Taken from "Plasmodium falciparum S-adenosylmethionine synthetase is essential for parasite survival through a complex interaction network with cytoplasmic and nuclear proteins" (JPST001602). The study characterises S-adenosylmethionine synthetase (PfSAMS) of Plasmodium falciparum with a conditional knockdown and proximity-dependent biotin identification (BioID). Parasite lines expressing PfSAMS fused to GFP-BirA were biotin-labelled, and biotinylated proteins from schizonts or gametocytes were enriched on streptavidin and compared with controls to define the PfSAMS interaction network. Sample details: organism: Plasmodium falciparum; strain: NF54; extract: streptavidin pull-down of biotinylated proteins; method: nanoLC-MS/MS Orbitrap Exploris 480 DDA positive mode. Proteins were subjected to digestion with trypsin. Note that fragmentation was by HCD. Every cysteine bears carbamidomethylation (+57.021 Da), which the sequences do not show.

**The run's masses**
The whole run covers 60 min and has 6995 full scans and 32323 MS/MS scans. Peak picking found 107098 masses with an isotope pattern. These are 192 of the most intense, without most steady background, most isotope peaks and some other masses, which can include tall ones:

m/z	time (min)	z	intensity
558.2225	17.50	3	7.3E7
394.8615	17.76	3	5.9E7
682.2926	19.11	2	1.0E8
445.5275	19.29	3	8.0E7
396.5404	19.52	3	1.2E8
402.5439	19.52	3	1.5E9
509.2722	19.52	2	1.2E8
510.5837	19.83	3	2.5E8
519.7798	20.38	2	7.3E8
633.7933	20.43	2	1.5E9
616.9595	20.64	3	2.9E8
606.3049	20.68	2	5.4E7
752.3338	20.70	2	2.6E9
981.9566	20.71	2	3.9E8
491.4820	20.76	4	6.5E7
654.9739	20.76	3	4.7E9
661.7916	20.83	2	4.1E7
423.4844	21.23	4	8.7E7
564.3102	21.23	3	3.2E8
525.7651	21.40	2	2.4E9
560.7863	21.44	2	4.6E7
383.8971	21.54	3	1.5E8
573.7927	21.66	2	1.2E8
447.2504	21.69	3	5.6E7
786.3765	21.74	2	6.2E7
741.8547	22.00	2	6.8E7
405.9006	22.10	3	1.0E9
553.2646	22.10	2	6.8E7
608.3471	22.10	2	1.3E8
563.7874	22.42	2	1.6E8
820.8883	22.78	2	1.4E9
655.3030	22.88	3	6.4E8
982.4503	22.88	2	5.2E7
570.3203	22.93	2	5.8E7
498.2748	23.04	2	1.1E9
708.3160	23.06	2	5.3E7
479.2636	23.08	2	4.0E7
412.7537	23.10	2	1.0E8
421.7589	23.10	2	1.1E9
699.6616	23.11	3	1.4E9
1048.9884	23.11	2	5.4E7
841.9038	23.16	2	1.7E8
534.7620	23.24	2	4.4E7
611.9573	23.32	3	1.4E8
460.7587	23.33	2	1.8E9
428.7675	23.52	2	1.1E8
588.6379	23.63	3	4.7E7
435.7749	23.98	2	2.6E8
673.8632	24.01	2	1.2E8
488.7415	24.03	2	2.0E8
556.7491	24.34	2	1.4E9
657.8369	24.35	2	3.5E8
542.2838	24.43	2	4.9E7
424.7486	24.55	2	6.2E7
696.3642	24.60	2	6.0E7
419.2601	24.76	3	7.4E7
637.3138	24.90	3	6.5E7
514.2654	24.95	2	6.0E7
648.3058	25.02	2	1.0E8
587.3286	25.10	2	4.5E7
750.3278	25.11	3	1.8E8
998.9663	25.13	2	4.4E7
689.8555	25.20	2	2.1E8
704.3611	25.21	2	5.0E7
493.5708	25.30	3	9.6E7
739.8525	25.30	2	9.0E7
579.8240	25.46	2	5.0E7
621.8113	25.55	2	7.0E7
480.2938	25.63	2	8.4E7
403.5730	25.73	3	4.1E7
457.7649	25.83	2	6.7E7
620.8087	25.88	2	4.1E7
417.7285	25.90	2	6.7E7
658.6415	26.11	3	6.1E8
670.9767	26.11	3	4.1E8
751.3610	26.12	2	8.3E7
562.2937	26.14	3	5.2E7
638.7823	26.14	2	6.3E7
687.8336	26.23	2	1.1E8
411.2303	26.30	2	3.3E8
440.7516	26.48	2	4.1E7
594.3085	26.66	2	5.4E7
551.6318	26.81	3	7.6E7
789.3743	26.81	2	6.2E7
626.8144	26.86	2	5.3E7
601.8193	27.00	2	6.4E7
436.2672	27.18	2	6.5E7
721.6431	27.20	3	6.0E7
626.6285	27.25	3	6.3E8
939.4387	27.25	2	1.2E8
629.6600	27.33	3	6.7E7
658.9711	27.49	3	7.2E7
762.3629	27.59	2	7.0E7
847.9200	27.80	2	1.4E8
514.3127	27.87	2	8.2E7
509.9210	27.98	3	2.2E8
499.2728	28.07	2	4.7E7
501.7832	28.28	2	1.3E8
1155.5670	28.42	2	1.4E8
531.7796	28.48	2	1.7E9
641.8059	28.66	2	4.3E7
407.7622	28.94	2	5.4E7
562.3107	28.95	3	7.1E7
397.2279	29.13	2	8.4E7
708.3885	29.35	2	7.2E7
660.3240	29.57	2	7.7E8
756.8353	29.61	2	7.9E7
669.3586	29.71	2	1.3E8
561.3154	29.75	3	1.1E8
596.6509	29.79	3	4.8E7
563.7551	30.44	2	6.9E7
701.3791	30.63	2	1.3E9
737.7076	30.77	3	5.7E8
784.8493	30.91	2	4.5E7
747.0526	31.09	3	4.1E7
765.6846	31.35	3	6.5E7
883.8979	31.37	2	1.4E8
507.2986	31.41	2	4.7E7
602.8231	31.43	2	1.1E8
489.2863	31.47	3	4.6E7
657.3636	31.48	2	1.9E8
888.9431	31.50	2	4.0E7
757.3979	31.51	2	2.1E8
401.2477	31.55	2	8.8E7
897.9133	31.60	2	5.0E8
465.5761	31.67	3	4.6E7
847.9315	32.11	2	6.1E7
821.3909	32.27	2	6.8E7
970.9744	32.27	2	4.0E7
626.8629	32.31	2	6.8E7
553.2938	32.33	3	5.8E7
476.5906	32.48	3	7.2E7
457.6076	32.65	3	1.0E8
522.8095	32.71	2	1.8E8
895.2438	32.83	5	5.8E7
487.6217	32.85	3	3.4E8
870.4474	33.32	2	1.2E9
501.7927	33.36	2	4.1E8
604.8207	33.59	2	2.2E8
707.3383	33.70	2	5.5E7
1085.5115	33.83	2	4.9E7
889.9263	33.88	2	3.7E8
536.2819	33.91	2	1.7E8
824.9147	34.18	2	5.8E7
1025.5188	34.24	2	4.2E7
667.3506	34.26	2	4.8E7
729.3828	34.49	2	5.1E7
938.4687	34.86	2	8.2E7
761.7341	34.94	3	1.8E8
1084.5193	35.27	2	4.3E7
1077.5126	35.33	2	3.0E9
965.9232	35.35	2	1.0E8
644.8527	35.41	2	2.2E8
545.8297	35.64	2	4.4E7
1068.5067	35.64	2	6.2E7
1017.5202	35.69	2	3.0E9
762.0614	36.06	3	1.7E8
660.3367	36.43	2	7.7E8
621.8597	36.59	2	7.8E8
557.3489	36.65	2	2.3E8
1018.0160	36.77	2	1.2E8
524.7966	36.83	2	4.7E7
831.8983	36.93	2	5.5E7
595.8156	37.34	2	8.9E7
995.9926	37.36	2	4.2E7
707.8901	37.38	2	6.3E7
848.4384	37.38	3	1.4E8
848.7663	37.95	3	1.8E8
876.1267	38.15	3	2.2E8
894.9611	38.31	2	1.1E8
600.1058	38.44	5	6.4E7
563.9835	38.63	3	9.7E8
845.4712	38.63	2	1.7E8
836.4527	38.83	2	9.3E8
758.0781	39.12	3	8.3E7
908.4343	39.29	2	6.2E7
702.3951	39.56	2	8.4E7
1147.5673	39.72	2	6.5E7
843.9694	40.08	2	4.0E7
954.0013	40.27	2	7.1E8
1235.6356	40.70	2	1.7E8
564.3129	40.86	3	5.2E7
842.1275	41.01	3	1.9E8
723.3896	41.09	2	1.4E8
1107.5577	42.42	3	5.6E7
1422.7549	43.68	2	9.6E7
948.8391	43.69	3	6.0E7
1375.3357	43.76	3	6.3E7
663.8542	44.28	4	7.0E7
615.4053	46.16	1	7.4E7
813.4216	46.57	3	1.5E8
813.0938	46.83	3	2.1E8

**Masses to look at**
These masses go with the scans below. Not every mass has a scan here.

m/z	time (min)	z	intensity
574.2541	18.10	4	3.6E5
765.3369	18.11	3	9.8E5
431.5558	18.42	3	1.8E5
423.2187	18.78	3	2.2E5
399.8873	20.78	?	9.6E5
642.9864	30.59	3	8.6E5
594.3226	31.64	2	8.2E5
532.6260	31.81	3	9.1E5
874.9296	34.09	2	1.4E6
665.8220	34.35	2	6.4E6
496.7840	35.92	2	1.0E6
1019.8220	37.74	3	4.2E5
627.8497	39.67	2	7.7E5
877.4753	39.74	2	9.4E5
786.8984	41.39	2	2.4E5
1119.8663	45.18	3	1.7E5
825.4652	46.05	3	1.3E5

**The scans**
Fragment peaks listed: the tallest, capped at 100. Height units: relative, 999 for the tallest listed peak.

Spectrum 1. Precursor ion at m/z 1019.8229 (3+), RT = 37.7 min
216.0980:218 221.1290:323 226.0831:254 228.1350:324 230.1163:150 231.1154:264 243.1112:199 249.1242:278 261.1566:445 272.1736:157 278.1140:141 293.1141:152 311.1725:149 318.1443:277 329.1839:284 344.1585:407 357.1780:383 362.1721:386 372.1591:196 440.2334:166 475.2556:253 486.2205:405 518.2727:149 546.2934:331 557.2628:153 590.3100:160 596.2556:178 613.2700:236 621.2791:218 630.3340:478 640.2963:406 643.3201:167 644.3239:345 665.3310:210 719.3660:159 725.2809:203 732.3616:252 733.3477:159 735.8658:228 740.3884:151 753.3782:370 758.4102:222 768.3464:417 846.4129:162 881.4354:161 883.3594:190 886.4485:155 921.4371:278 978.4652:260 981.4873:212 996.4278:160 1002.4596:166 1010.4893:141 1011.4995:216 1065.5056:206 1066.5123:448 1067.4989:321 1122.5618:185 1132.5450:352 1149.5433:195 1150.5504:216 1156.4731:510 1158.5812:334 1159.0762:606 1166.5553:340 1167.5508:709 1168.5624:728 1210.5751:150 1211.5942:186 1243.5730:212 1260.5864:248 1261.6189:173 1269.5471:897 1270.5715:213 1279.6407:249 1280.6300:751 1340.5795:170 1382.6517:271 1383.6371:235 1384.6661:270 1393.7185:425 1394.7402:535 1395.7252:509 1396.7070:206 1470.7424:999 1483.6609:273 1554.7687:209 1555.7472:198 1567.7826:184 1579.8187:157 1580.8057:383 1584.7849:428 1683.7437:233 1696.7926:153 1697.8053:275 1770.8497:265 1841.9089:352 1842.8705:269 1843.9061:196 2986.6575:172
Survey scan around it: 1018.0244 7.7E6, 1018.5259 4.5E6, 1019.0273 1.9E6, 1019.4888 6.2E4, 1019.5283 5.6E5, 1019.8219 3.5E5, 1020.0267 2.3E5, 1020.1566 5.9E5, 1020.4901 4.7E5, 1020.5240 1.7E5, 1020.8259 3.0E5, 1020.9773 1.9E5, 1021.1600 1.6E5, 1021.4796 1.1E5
Interpretation: FTSNYEPTYIAWNPIQNHIFSSADNK (very strong)
Identified fragments: 261.1566: y2, 621.2791: y6, 768.3464: y7, 881.4354: y8, 1132.5450: y10, 1260.5864: y11, 1470.7424: y13, 735.8658: y13^2, 1584.7849: y14, 1770.8497: y15, 1841.9089: y16, 921.4371: y16^2, 1158.5812: y20^2, 249.1242: b2, 613.2700: b5, 1243.5730: y11-17, 231.1154: b2-18, 318.1443: b3-18, 725.2809: b6-17, 1270.5715: b11-17, 1210.5751: b20-17^2, 221.1290: a2, 362.1721: internal PTY, 475.2556: internal PTYI, 546.2934: internal PTYIA, 590.3100: internal PIQNH, 1159.0762: y20^2 iso1

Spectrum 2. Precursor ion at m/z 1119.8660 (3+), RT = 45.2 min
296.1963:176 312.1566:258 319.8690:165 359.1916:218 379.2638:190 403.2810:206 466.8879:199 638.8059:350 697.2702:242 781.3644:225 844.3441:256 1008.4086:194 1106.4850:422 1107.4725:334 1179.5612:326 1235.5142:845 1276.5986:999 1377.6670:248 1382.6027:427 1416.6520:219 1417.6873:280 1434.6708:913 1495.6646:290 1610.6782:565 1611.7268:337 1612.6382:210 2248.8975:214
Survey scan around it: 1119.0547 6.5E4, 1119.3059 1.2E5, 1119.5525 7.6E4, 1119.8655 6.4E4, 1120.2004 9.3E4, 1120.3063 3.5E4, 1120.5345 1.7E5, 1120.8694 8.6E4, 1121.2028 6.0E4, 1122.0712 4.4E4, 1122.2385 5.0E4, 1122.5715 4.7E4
Interpretation: SDIDEHFYVEFLDITVGTPSVEENMIETK (strong)
Identified fragments: 1179.5612: y10, 1276.5986: y11, 638.8059: y11^2, 1377.6670: y12, 1434.6708: y13, 697.2702: b6, 844.3441: b7, 1106.4850: b9, 1235.5142: b10, 1382.6027: b11, 1495.6646: b12, 1610.6782: b13, 359.1916: y3-18, 1416.6520: y13-18

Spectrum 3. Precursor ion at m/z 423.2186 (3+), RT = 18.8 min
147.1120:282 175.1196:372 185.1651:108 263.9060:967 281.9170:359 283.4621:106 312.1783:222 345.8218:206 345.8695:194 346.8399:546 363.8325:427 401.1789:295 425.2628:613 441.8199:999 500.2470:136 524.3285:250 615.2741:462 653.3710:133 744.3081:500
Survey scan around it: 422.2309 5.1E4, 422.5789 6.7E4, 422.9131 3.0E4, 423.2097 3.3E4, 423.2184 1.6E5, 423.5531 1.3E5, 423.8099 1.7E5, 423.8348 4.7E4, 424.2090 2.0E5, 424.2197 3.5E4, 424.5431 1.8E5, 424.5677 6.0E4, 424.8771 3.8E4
Interpretation: REDVDEVLHR (very strong)
Identified fragments: 175.1196: y1, 312.1783: y2, 425.2628: y3, 524.3285: y4, 653.3710: y5, 401.1789: b3, 500.2470: b4, 615.2741: b5

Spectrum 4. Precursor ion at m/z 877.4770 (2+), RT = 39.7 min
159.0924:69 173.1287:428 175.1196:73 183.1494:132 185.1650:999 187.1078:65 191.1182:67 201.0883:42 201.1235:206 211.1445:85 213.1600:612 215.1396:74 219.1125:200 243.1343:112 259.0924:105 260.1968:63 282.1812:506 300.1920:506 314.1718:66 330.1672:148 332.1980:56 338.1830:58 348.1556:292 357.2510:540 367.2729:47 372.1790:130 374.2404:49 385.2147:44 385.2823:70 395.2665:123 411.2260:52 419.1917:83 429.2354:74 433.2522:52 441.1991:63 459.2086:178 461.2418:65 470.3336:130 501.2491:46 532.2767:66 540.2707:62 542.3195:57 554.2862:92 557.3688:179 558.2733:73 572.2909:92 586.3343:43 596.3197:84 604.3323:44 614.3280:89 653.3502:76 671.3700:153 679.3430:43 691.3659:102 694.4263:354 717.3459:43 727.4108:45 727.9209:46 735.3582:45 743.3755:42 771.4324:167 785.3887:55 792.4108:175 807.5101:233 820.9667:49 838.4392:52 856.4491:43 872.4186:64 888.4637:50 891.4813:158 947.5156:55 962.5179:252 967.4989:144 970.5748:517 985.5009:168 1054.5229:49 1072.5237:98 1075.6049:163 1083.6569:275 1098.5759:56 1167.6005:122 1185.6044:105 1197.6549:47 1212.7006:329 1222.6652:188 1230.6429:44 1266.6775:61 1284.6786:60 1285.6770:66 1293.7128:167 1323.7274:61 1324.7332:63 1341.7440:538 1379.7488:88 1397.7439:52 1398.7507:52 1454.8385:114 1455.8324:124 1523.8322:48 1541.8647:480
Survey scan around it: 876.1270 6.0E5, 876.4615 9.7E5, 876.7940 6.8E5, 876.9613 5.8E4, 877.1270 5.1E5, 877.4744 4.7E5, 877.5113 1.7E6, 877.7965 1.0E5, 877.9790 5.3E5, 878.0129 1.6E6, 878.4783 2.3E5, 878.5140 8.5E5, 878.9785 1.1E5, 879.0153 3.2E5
Interpretation: FAEIAFLAVTSTEQVK (strong)
Identified fragments: 374.2404: y3, 604.3323: y5, 691.3659: y6, 792.4108: y7, 891.4813: y8, 1075.6049: y10, 1222.6652: y11, 1293.7128: y12, 219.1125: b2, 348.1556: b3, 461.2418: b4, 532.2767: b5, 679.3430: b6, 962.5179: b9, 191.1182: a2
Apparently also in the isolation window: IVSIEEIYLHSLPIK (2+, m/z 877.51): 213.1600: b2, 260.1968: y2, 300.1920: b3, 357.2510: y3, 470.3336: y4, 542.3195: b5, 557.3688: y5, 694.4263: y6, 807.5101: y7, 947.5156: b8, 970.5748: y8, 1083.6569: y9, 1197.6549: b10, 1212.7006: y10, 1284.6786: b11, 1341.7440: y11, 1541.8647: y13

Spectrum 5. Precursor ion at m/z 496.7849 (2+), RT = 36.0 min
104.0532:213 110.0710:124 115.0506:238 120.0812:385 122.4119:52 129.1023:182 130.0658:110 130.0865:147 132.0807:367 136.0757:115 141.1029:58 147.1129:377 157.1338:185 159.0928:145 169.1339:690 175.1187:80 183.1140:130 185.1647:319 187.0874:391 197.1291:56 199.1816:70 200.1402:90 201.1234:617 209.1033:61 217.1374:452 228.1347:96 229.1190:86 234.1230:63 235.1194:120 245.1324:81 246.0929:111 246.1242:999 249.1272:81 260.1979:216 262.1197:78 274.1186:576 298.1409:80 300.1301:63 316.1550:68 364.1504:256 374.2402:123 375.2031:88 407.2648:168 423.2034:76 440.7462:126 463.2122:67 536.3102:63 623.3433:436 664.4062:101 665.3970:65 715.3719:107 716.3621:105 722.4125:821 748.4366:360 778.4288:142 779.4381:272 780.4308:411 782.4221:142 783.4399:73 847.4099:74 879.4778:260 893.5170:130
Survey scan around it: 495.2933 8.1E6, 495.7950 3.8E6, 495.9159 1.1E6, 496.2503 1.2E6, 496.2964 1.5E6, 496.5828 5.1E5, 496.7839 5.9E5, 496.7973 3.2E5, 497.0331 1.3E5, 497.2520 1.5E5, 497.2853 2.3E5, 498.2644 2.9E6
Interpretation: LMNFLNLK (strong)
Identified fragments: 147.1129: y1, 260.1979: y2, 374.2402: y3, 748.4366: y6, 879.4778: y7, 245.1324: b2, 129.1023: y1-18, 130.0865: y1-17, 217.1374: a2, 375.2031: internal NFL, 104.0532: immonium M, 120.0812: immonium F

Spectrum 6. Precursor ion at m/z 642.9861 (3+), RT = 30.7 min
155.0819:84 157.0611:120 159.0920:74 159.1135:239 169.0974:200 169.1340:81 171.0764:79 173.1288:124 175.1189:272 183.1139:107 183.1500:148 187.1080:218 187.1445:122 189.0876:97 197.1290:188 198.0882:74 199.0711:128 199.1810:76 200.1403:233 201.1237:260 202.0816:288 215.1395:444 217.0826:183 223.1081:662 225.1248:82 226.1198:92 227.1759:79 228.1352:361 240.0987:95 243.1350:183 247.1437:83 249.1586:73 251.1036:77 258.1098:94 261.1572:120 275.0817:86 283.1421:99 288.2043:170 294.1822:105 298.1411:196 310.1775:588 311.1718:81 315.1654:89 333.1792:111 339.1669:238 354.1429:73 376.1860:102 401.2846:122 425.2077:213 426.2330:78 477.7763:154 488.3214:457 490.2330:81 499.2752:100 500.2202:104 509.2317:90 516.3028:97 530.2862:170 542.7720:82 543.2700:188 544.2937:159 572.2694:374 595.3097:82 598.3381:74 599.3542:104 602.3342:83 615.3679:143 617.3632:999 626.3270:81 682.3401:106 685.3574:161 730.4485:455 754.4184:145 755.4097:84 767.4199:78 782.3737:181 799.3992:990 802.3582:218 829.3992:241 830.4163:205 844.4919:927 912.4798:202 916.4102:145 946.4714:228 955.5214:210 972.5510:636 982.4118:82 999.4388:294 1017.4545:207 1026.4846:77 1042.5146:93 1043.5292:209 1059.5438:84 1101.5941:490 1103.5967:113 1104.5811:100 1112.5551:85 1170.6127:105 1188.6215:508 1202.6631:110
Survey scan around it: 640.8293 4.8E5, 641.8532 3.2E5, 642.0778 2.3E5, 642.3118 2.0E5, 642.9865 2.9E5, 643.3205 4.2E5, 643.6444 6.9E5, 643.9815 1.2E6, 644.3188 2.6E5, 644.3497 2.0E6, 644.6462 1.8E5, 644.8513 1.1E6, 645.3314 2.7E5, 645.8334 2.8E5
Interpretation: SYNCSIVSYVHSVGNIK (strong)
Identified fragments: 617.3632: y6, 754.4184: y7, 1103.5967: y10, 1202.6631: y11, 251.1036: b2, 599.3542: y6-18, 830.4163: y15-17^2, 223.1081: a2

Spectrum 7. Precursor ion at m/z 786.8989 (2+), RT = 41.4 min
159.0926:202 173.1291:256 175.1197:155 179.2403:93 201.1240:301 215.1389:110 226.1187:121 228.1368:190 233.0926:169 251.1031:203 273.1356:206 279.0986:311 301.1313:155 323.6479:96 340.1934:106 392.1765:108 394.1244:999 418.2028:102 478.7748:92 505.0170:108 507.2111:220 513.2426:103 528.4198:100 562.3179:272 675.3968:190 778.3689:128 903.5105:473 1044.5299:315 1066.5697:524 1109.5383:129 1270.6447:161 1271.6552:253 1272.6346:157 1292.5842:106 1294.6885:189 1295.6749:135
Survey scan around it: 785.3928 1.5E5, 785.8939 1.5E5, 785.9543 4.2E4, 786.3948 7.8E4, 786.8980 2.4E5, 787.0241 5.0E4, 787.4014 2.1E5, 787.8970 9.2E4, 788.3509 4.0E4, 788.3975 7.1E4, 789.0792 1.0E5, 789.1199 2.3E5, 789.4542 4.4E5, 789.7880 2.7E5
Interpretation: YDDIYDIITNSIK (very strong)
Identified fragments: 562.3179: y5, 675.3968: y6, 903.5105: y8, 1066.5697: y9, 1294.6885: y11, 279.0986: b2, 394.1244: b3, 507.2111: b4, 251.1031: a2, 778.3689: precursor-17^2, 173.1291: internal SI-28, 201.1240: internal SI, 215.1389: internal IT

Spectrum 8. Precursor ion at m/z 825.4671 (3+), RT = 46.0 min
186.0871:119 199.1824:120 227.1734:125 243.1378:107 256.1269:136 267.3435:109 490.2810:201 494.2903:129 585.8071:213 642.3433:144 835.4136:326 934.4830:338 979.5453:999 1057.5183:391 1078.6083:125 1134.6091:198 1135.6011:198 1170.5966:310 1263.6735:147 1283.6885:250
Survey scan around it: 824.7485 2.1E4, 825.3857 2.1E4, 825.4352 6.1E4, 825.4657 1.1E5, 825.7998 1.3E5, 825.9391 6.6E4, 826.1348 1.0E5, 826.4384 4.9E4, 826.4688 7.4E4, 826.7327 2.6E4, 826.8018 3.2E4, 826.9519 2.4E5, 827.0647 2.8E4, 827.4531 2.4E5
Interpretation: KLNETNIDELLLVPTSSIFSLK (strong)
Identified fragments: 494.2903: y4, 979.5453: y9, 490.2810: y9^2, 1078.6083: y10, 243.1378: b4^2, 1057.5183: b9, 1170.5966: b10, 585.8071: b10^2, 1283.6885: b11, 642.3433: b11^2, 227.1734: internal LL

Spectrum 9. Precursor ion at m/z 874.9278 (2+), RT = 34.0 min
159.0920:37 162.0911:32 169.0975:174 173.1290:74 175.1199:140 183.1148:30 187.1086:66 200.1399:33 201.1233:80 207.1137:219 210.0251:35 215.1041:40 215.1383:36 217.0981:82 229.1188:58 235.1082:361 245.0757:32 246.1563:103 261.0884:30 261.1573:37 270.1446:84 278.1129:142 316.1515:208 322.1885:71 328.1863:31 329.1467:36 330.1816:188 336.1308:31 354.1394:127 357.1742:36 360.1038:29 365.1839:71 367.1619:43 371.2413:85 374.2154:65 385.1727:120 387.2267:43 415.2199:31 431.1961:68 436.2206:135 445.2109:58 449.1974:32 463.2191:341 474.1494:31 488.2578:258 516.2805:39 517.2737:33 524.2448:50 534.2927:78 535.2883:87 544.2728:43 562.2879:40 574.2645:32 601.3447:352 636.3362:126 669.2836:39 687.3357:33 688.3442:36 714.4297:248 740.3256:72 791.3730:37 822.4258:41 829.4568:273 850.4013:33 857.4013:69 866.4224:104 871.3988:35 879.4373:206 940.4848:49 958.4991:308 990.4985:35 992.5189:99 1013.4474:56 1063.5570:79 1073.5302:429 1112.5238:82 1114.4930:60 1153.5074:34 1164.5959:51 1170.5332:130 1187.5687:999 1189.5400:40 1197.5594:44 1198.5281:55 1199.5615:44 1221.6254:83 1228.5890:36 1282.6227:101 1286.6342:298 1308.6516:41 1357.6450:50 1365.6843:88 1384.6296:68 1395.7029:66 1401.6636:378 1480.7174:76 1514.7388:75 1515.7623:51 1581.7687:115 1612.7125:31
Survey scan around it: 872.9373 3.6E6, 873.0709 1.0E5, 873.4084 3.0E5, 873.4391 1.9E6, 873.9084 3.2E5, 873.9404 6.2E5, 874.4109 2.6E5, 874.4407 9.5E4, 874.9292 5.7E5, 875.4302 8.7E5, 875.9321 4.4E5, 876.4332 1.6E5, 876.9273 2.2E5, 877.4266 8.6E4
Interpretation: FSLDVNDEDILNQAR (very strong)
Identified fragments: 175.1199: y1, 246.1563: y2, 374.2154: y3, 488.2578: y4, 601.3447: y5, 714.4297: y6, 829.4568: y7, 958.4991: y8, 1073.5302: y9, 1187.5687: y10, 1286.6342: y11, 1401.6636: y12, 1514.7388: y13, 235.1082: b2, 463.2191: b4, 562.2879: b5, 940.4848: y8-18, 1170.5332: y10-17, 1384.6296: y12-17, 217.0981: b2-18, 330.1816: b3-18, 445.2109: b4-18, 544.2728: b5-18, 1357.6450: b12-18, 207.1137: a2, 534.2927: a5, 866.4224: precursor-17^2, 173.1290: internal SL-28, 183.1148: internal SL-18, 187.1086: internal DV-28, 201.1233: internal SL, 215.1041: internal DV, 229.1188: internal LD, 245.0757: internal DE, 316.1515: internal SLD, 328.1863: internal LDV, 329.1467: internal DVN, 360.1038: internal DED, 415.2199: internal SLDV, 474.1494: internal NDED

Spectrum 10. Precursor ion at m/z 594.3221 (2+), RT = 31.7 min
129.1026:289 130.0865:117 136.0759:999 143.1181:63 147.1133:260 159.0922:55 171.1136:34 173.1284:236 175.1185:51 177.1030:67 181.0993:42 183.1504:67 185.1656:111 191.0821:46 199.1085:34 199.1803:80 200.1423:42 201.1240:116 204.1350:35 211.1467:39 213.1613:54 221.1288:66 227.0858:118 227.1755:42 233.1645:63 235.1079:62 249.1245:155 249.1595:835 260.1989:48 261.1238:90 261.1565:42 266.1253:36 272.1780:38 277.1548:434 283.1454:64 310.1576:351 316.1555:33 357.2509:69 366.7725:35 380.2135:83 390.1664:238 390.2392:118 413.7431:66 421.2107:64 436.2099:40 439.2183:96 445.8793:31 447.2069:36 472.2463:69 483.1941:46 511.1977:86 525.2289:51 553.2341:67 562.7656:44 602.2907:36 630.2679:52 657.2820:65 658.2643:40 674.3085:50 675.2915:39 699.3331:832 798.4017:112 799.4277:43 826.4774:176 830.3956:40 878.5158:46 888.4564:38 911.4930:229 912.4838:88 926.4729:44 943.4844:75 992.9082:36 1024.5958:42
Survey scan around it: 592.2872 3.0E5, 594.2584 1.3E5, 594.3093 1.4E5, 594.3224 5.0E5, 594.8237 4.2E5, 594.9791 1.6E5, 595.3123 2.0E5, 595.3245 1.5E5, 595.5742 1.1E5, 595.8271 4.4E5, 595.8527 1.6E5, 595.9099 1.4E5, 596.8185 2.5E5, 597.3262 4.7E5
Interpretation: YILVPYEYK (very strong)
Identified fragments: 147.1133: y1, 439.2183: y3, 602.2907: y4, 699.3331: y5, 798.4017: y6, 911.4930: y7, 277.1548: b2, 390.2392: b3, 129.1026: y1-18, 130.0865: y1-17, 421.2107: y3-18, 249.1595: a2, 185.1656: internal LV-28, 199.1803: internal IL-28, 213.1613: internal LV, 227.1755: internal IL, 261.1238: internal PY, 390.1664: internal PYE, 553.2341: internal PYEY, 136.0759: immonium Y

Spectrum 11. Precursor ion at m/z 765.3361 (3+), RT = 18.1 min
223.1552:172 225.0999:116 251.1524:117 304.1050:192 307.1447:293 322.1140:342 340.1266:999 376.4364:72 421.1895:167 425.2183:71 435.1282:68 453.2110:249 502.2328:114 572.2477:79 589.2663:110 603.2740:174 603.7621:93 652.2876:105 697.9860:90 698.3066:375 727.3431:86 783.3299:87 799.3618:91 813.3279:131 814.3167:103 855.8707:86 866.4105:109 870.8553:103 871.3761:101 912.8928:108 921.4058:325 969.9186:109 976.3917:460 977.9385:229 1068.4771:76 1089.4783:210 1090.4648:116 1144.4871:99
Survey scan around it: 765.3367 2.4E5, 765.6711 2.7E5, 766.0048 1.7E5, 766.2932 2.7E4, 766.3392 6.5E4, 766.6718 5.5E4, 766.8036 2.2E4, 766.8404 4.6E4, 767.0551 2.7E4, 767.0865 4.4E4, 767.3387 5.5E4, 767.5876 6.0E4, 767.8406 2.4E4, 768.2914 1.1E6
Interpretation: DSHITSAQNNHIYDNYNCK (very strong)
Identified fragments: 307.1447: y2, 421.1895: y3, 698.3066: y5, 813.3279: y6, 976.3917: y7, 1089.4783: y8, 921.4058: y15^2, 977.9385: y16^2, 697.9860: y17^3, 340.1266: b3, 453.2110: b4, 1068.4771: b10, 603.2740: b11^2, 855.8707: b15^2, 783.3299: y12-17^2, 912.8928: y15-17^2, 322.1140: b3-18, 425.2183: a4, 223.1552: internal HI-28, 225.0999: internal SH, 251.1524: internal HI

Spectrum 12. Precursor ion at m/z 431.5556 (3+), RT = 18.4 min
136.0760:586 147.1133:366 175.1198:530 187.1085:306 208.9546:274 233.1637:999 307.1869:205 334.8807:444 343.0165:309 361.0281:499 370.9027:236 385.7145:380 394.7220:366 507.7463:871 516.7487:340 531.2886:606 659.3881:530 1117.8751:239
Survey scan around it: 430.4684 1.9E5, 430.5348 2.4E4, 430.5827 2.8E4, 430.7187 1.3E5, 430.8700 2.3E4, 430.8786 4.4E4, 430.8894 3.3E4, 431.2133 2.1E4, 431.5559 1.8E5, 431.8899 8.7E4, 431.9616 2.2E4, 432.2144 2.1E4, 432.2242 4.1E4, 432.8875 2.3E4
Interpretation: FIEDEKENIR (very strong)
Identified fragments: 175.1198: y1, 531.2886: y4, 659.3881: y5, 394.7220: y6^2, 516.7487: y8^2, 385.7145: y6-18^2, 507.7463: y8-18^2, 233.1637: a2

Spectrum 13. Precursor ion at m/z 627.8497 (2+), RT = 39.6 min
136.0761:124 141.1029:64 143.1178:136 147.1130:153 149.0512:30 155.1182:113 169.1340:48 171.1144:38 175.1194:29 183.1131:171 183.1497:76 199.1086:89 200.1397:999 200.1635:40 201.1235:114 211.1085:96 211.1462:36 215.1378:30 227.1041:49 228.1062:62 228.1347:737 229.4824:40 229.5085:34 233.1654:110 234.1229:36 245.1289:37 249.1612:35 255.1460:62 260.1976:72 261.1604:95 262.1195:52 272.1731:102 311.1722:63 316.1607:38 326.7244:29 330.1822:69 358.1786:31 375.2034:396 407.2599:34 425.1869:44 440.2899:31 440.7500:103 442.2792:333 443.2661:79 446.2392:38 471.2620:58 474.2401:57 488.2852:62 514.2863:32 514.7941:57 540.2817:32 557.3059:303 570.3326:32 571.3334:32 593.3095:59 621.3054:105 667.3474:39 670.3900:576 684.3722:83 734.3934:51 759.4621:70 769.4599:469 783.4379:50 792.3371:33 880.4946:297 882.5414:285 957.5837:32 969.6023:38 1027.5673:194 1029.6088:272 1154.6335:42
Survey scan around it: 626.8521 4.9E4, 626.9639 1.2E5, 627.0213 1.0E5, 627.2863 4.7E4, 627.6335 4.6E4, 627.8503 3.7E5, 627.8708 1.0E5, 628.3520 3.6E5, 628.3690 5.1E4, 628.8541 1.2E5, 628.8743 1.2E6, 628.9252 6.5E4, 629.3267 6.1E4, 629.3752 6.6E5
Interpretation: NIFPVNYFIK (very strong)
Identified fragments: 147.1130: y1, 260.1976: y2, 407.2599: y3, 570.3326: y4, 684.3722: y5, 783.4379: y6, 880.4946: y7, 440.7500: y7^2, 1027.5673: y8, 514.2863: y8^2, 228.1347: b2, 375.2034: b3, 211.1085: b2-17, 358.1786: b3-17, 200.1397: a2, 233.1654: internal IF-28, 245.1289: internal FP, 261.1604: internal IF, 311.1722: internal PVN, 621.3054: internal PVNYF, 734.3934: internal PVNYFI, 136.0761: immonium Y

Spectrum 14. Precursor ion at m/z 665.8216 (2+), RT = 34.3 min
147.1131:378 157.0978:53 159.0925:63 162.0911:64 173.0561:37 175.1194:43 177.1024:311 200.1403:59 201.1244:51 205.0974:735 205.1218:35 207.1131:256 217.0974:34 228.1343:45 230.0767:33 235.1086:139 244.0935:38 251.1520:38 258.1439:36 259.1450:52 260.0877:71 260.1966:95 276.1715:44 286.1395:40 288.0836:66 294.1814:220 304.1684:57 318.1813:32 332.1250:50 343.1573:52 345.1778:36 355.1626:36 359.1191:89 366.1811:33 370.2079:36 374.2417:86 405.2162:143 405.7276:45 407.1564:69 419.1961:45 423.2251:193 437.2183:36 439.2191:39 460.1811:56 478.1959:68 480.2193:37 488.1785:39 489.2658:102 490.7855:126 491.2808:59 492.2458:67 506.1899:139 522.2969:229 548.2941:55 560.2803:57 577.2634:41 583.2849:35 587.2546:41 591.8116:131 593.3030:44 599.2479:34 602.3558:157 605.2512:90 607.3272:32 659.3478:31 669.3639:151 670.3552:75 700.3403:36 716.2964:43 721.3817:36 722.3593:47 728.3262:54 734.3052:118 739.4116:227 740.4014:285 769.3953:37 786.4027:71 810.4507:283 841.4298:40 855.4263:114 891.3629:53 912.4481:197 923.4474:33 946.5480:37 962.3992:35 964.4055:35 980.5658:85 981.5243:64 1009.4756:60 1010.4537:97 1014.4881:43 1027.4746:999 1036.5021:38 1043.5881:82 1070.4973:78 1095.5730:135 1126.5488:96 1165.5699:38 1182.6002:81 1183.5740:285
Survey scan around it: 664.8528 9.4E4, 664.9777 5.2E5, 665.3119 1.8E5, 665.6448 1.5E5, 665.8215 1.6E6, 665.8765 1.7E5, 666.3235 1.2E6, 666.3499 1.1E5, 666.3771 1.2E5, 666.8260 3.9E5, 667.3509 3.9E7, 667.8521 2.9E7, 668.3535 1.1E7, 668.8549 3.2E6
Interpretation: FGVN[+0.9840]GDAFVEFK (very strong)
Identified fragments: 147.1131: y1, 294.1814: y2, 423.2251: y3, 522.2969: y4, 669.3639: y5, 740.4014: y6, 855.4263: y7, 912.4481: y8, 1027.4746: y9, 1126.5488: y10, 1183.5740: y11, 205.0974: b2, 304.1684: b3, 419.1961: b4, 405.2162: y3-18, 1009.4756: y9-18, 1010.4537: y9-17, 1165.5699: y11-18, 583.2849: y11-18^2, 177.1024: a2, 276.1715: a3, 157.0978: internal GV, 173.0561: internal N[+0.9840]G, 244.0935: internal GDA, 288.0836: internal N[+0.9840]GD, 318.1813: internal AFV, 359.1191: internal N[+0.9840]GDA

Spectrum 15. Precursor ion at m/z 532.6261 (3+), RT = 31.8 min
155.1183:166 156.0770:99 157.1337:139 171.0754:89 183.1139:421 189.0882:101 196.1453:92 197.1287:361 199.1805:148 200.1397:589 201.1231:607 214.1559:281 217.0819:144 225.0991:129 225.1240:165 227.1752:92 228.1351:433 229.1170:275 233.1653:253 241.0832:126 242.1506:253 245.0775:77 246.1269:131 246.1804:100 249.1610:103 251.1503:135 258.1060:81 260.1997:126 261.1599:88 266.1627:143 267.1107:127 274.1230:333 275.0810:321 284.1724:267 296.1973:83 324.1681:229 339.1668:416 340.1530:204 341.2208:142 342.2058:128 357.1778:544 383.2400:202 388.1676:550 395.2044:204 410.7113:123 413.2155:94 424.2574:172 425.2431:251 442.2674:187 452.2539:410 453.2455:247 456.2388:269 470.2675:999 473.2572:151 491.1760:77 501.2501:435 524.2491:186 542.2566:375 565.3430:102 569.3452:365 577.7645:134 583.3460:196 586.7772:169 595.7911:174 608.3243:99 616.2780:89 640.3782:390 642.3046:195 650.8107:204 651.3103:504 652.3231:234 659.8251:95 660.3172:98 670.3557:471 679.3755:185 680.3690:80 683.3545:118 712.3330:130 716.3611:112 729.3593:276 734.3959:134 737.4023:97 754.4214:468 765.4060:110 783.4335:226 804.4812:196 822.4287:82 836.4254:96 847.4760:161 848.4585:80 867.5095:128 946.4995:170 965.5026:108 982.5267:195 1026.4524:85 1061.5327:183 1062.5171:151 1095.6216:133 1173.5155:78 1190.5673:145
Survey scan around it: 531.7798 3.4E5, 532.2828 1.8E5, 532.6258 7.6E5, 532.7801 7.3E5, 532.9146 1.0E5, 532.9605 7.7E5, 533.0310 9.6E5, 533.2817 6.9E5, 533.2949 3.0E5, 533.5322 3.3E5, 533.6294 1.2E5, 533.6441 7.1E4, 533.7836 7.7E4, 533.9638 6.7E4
Interpretation: ICNLLDINAVSHVK (very strong)
Identified fragments: 246.1804: y2, 383.2400: y3, 470.2675: y4, 569.3452: y5, 640.3782: y6, 754.4214: y7, 867.5095: y8, 982.5267: y9, 1095.6216: y10, 274.1230: b2, 388.1676: b3, 501.2501: b4, 729.3593: b6, 452.2539: y4-18, 453.2455: y4-17, 737.4023: y7-17, 425.2431: y8-18^2, 965.5026: y9-17, 712.3330: b6-17, 716.3611: b13-18^2, 246.1269: a2, 473.2572: a4, 324.1681: internal VSH, 341.2208: internal NLL, 395.2044: internal AVSH
Apparently also in the isolation window: QIDILNIQEDYIKEEHK (4+, m/z 532.78): 242.1506: b2, 284.1724: y2, 357.1778: b3, 413.2155: y3, 542.2566: y4, 583.3460: b5, 670.3557: y5, 783.4335: y6, 946.4995: y7, 1061.5327: y8, 1190.5673: y9

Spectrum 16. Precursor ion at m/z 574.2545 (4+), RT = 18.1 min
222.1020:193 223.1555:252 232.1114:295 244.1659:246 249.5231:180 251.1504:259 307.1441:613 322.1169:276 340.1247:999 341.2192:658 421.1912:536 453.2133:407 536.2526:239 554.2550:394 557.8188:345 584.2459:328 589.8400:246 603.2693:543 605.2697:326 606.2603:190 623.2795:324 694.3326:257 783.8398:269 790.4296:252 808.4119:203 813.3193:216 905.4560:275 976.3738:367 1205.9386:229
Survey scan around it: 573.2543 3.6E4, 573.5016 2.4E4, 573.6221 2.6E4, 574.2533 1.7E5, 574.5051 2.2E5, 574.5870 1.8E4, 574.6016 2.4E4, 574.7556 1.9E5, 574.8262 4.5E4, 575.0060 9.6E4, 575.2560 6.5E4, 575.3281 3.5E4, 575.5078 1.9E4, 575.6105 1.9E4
Same neutral mass as scan 11, at another charge and at about the same time. The peaks in common include that scan's b3, b4, b11^2, y2, y3, y6 and y7.
Interpretation: DSHITSAQNNHIYDNYNCK (very strong)
Identified fragments: 307.1441: y2, 421.1912: y3, 584.2459: y4, 813.3193: y6, 976.3738: y7, 340.1247: b3, 453.2133: b4, 554.2550: b5, 603.2693: b11^2, 322.1169: b3-18, 536.2526: b5-18, 623.2795: b6-18, 223.1555: internal HI-28, 251.1504: internal HI

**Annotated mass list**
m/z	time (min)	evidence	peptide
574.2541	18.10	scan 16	DSHITSAQNNHIYDNYNCK
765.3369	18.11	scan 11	DSHITSAQNNHIYDNYNCK
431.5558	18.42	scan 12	FIEDEKENIR
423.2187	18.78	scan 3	REDVDEVLHR
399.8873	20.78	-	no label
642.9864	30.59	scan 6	SYNCSIVSYVHSVGNIK
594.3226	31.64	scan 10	YILVPYEYK
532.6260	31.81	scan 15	ICNLLDINAVSHVK
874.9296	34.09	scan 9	FSLDVNDEDILNQAR
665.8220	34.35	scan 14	FGVN[+0.9840]GDAFVEFK
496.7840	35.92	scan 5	LMNFLNLK
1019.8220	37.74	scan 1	FTSNYEPTYIAWNPIQNHIFSSADNK
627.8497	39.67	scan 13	NIFPVNYFIK
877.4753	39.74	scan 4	FAEIAFLAVTSTEQVK
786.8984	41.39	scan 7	YDDIYDIITNSIK
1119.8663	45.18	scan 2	SDIDEHFYVEFLDITVGTPSVEENMIETK
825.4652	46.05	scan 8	KLNETNIDELLLVPTSSIFSLK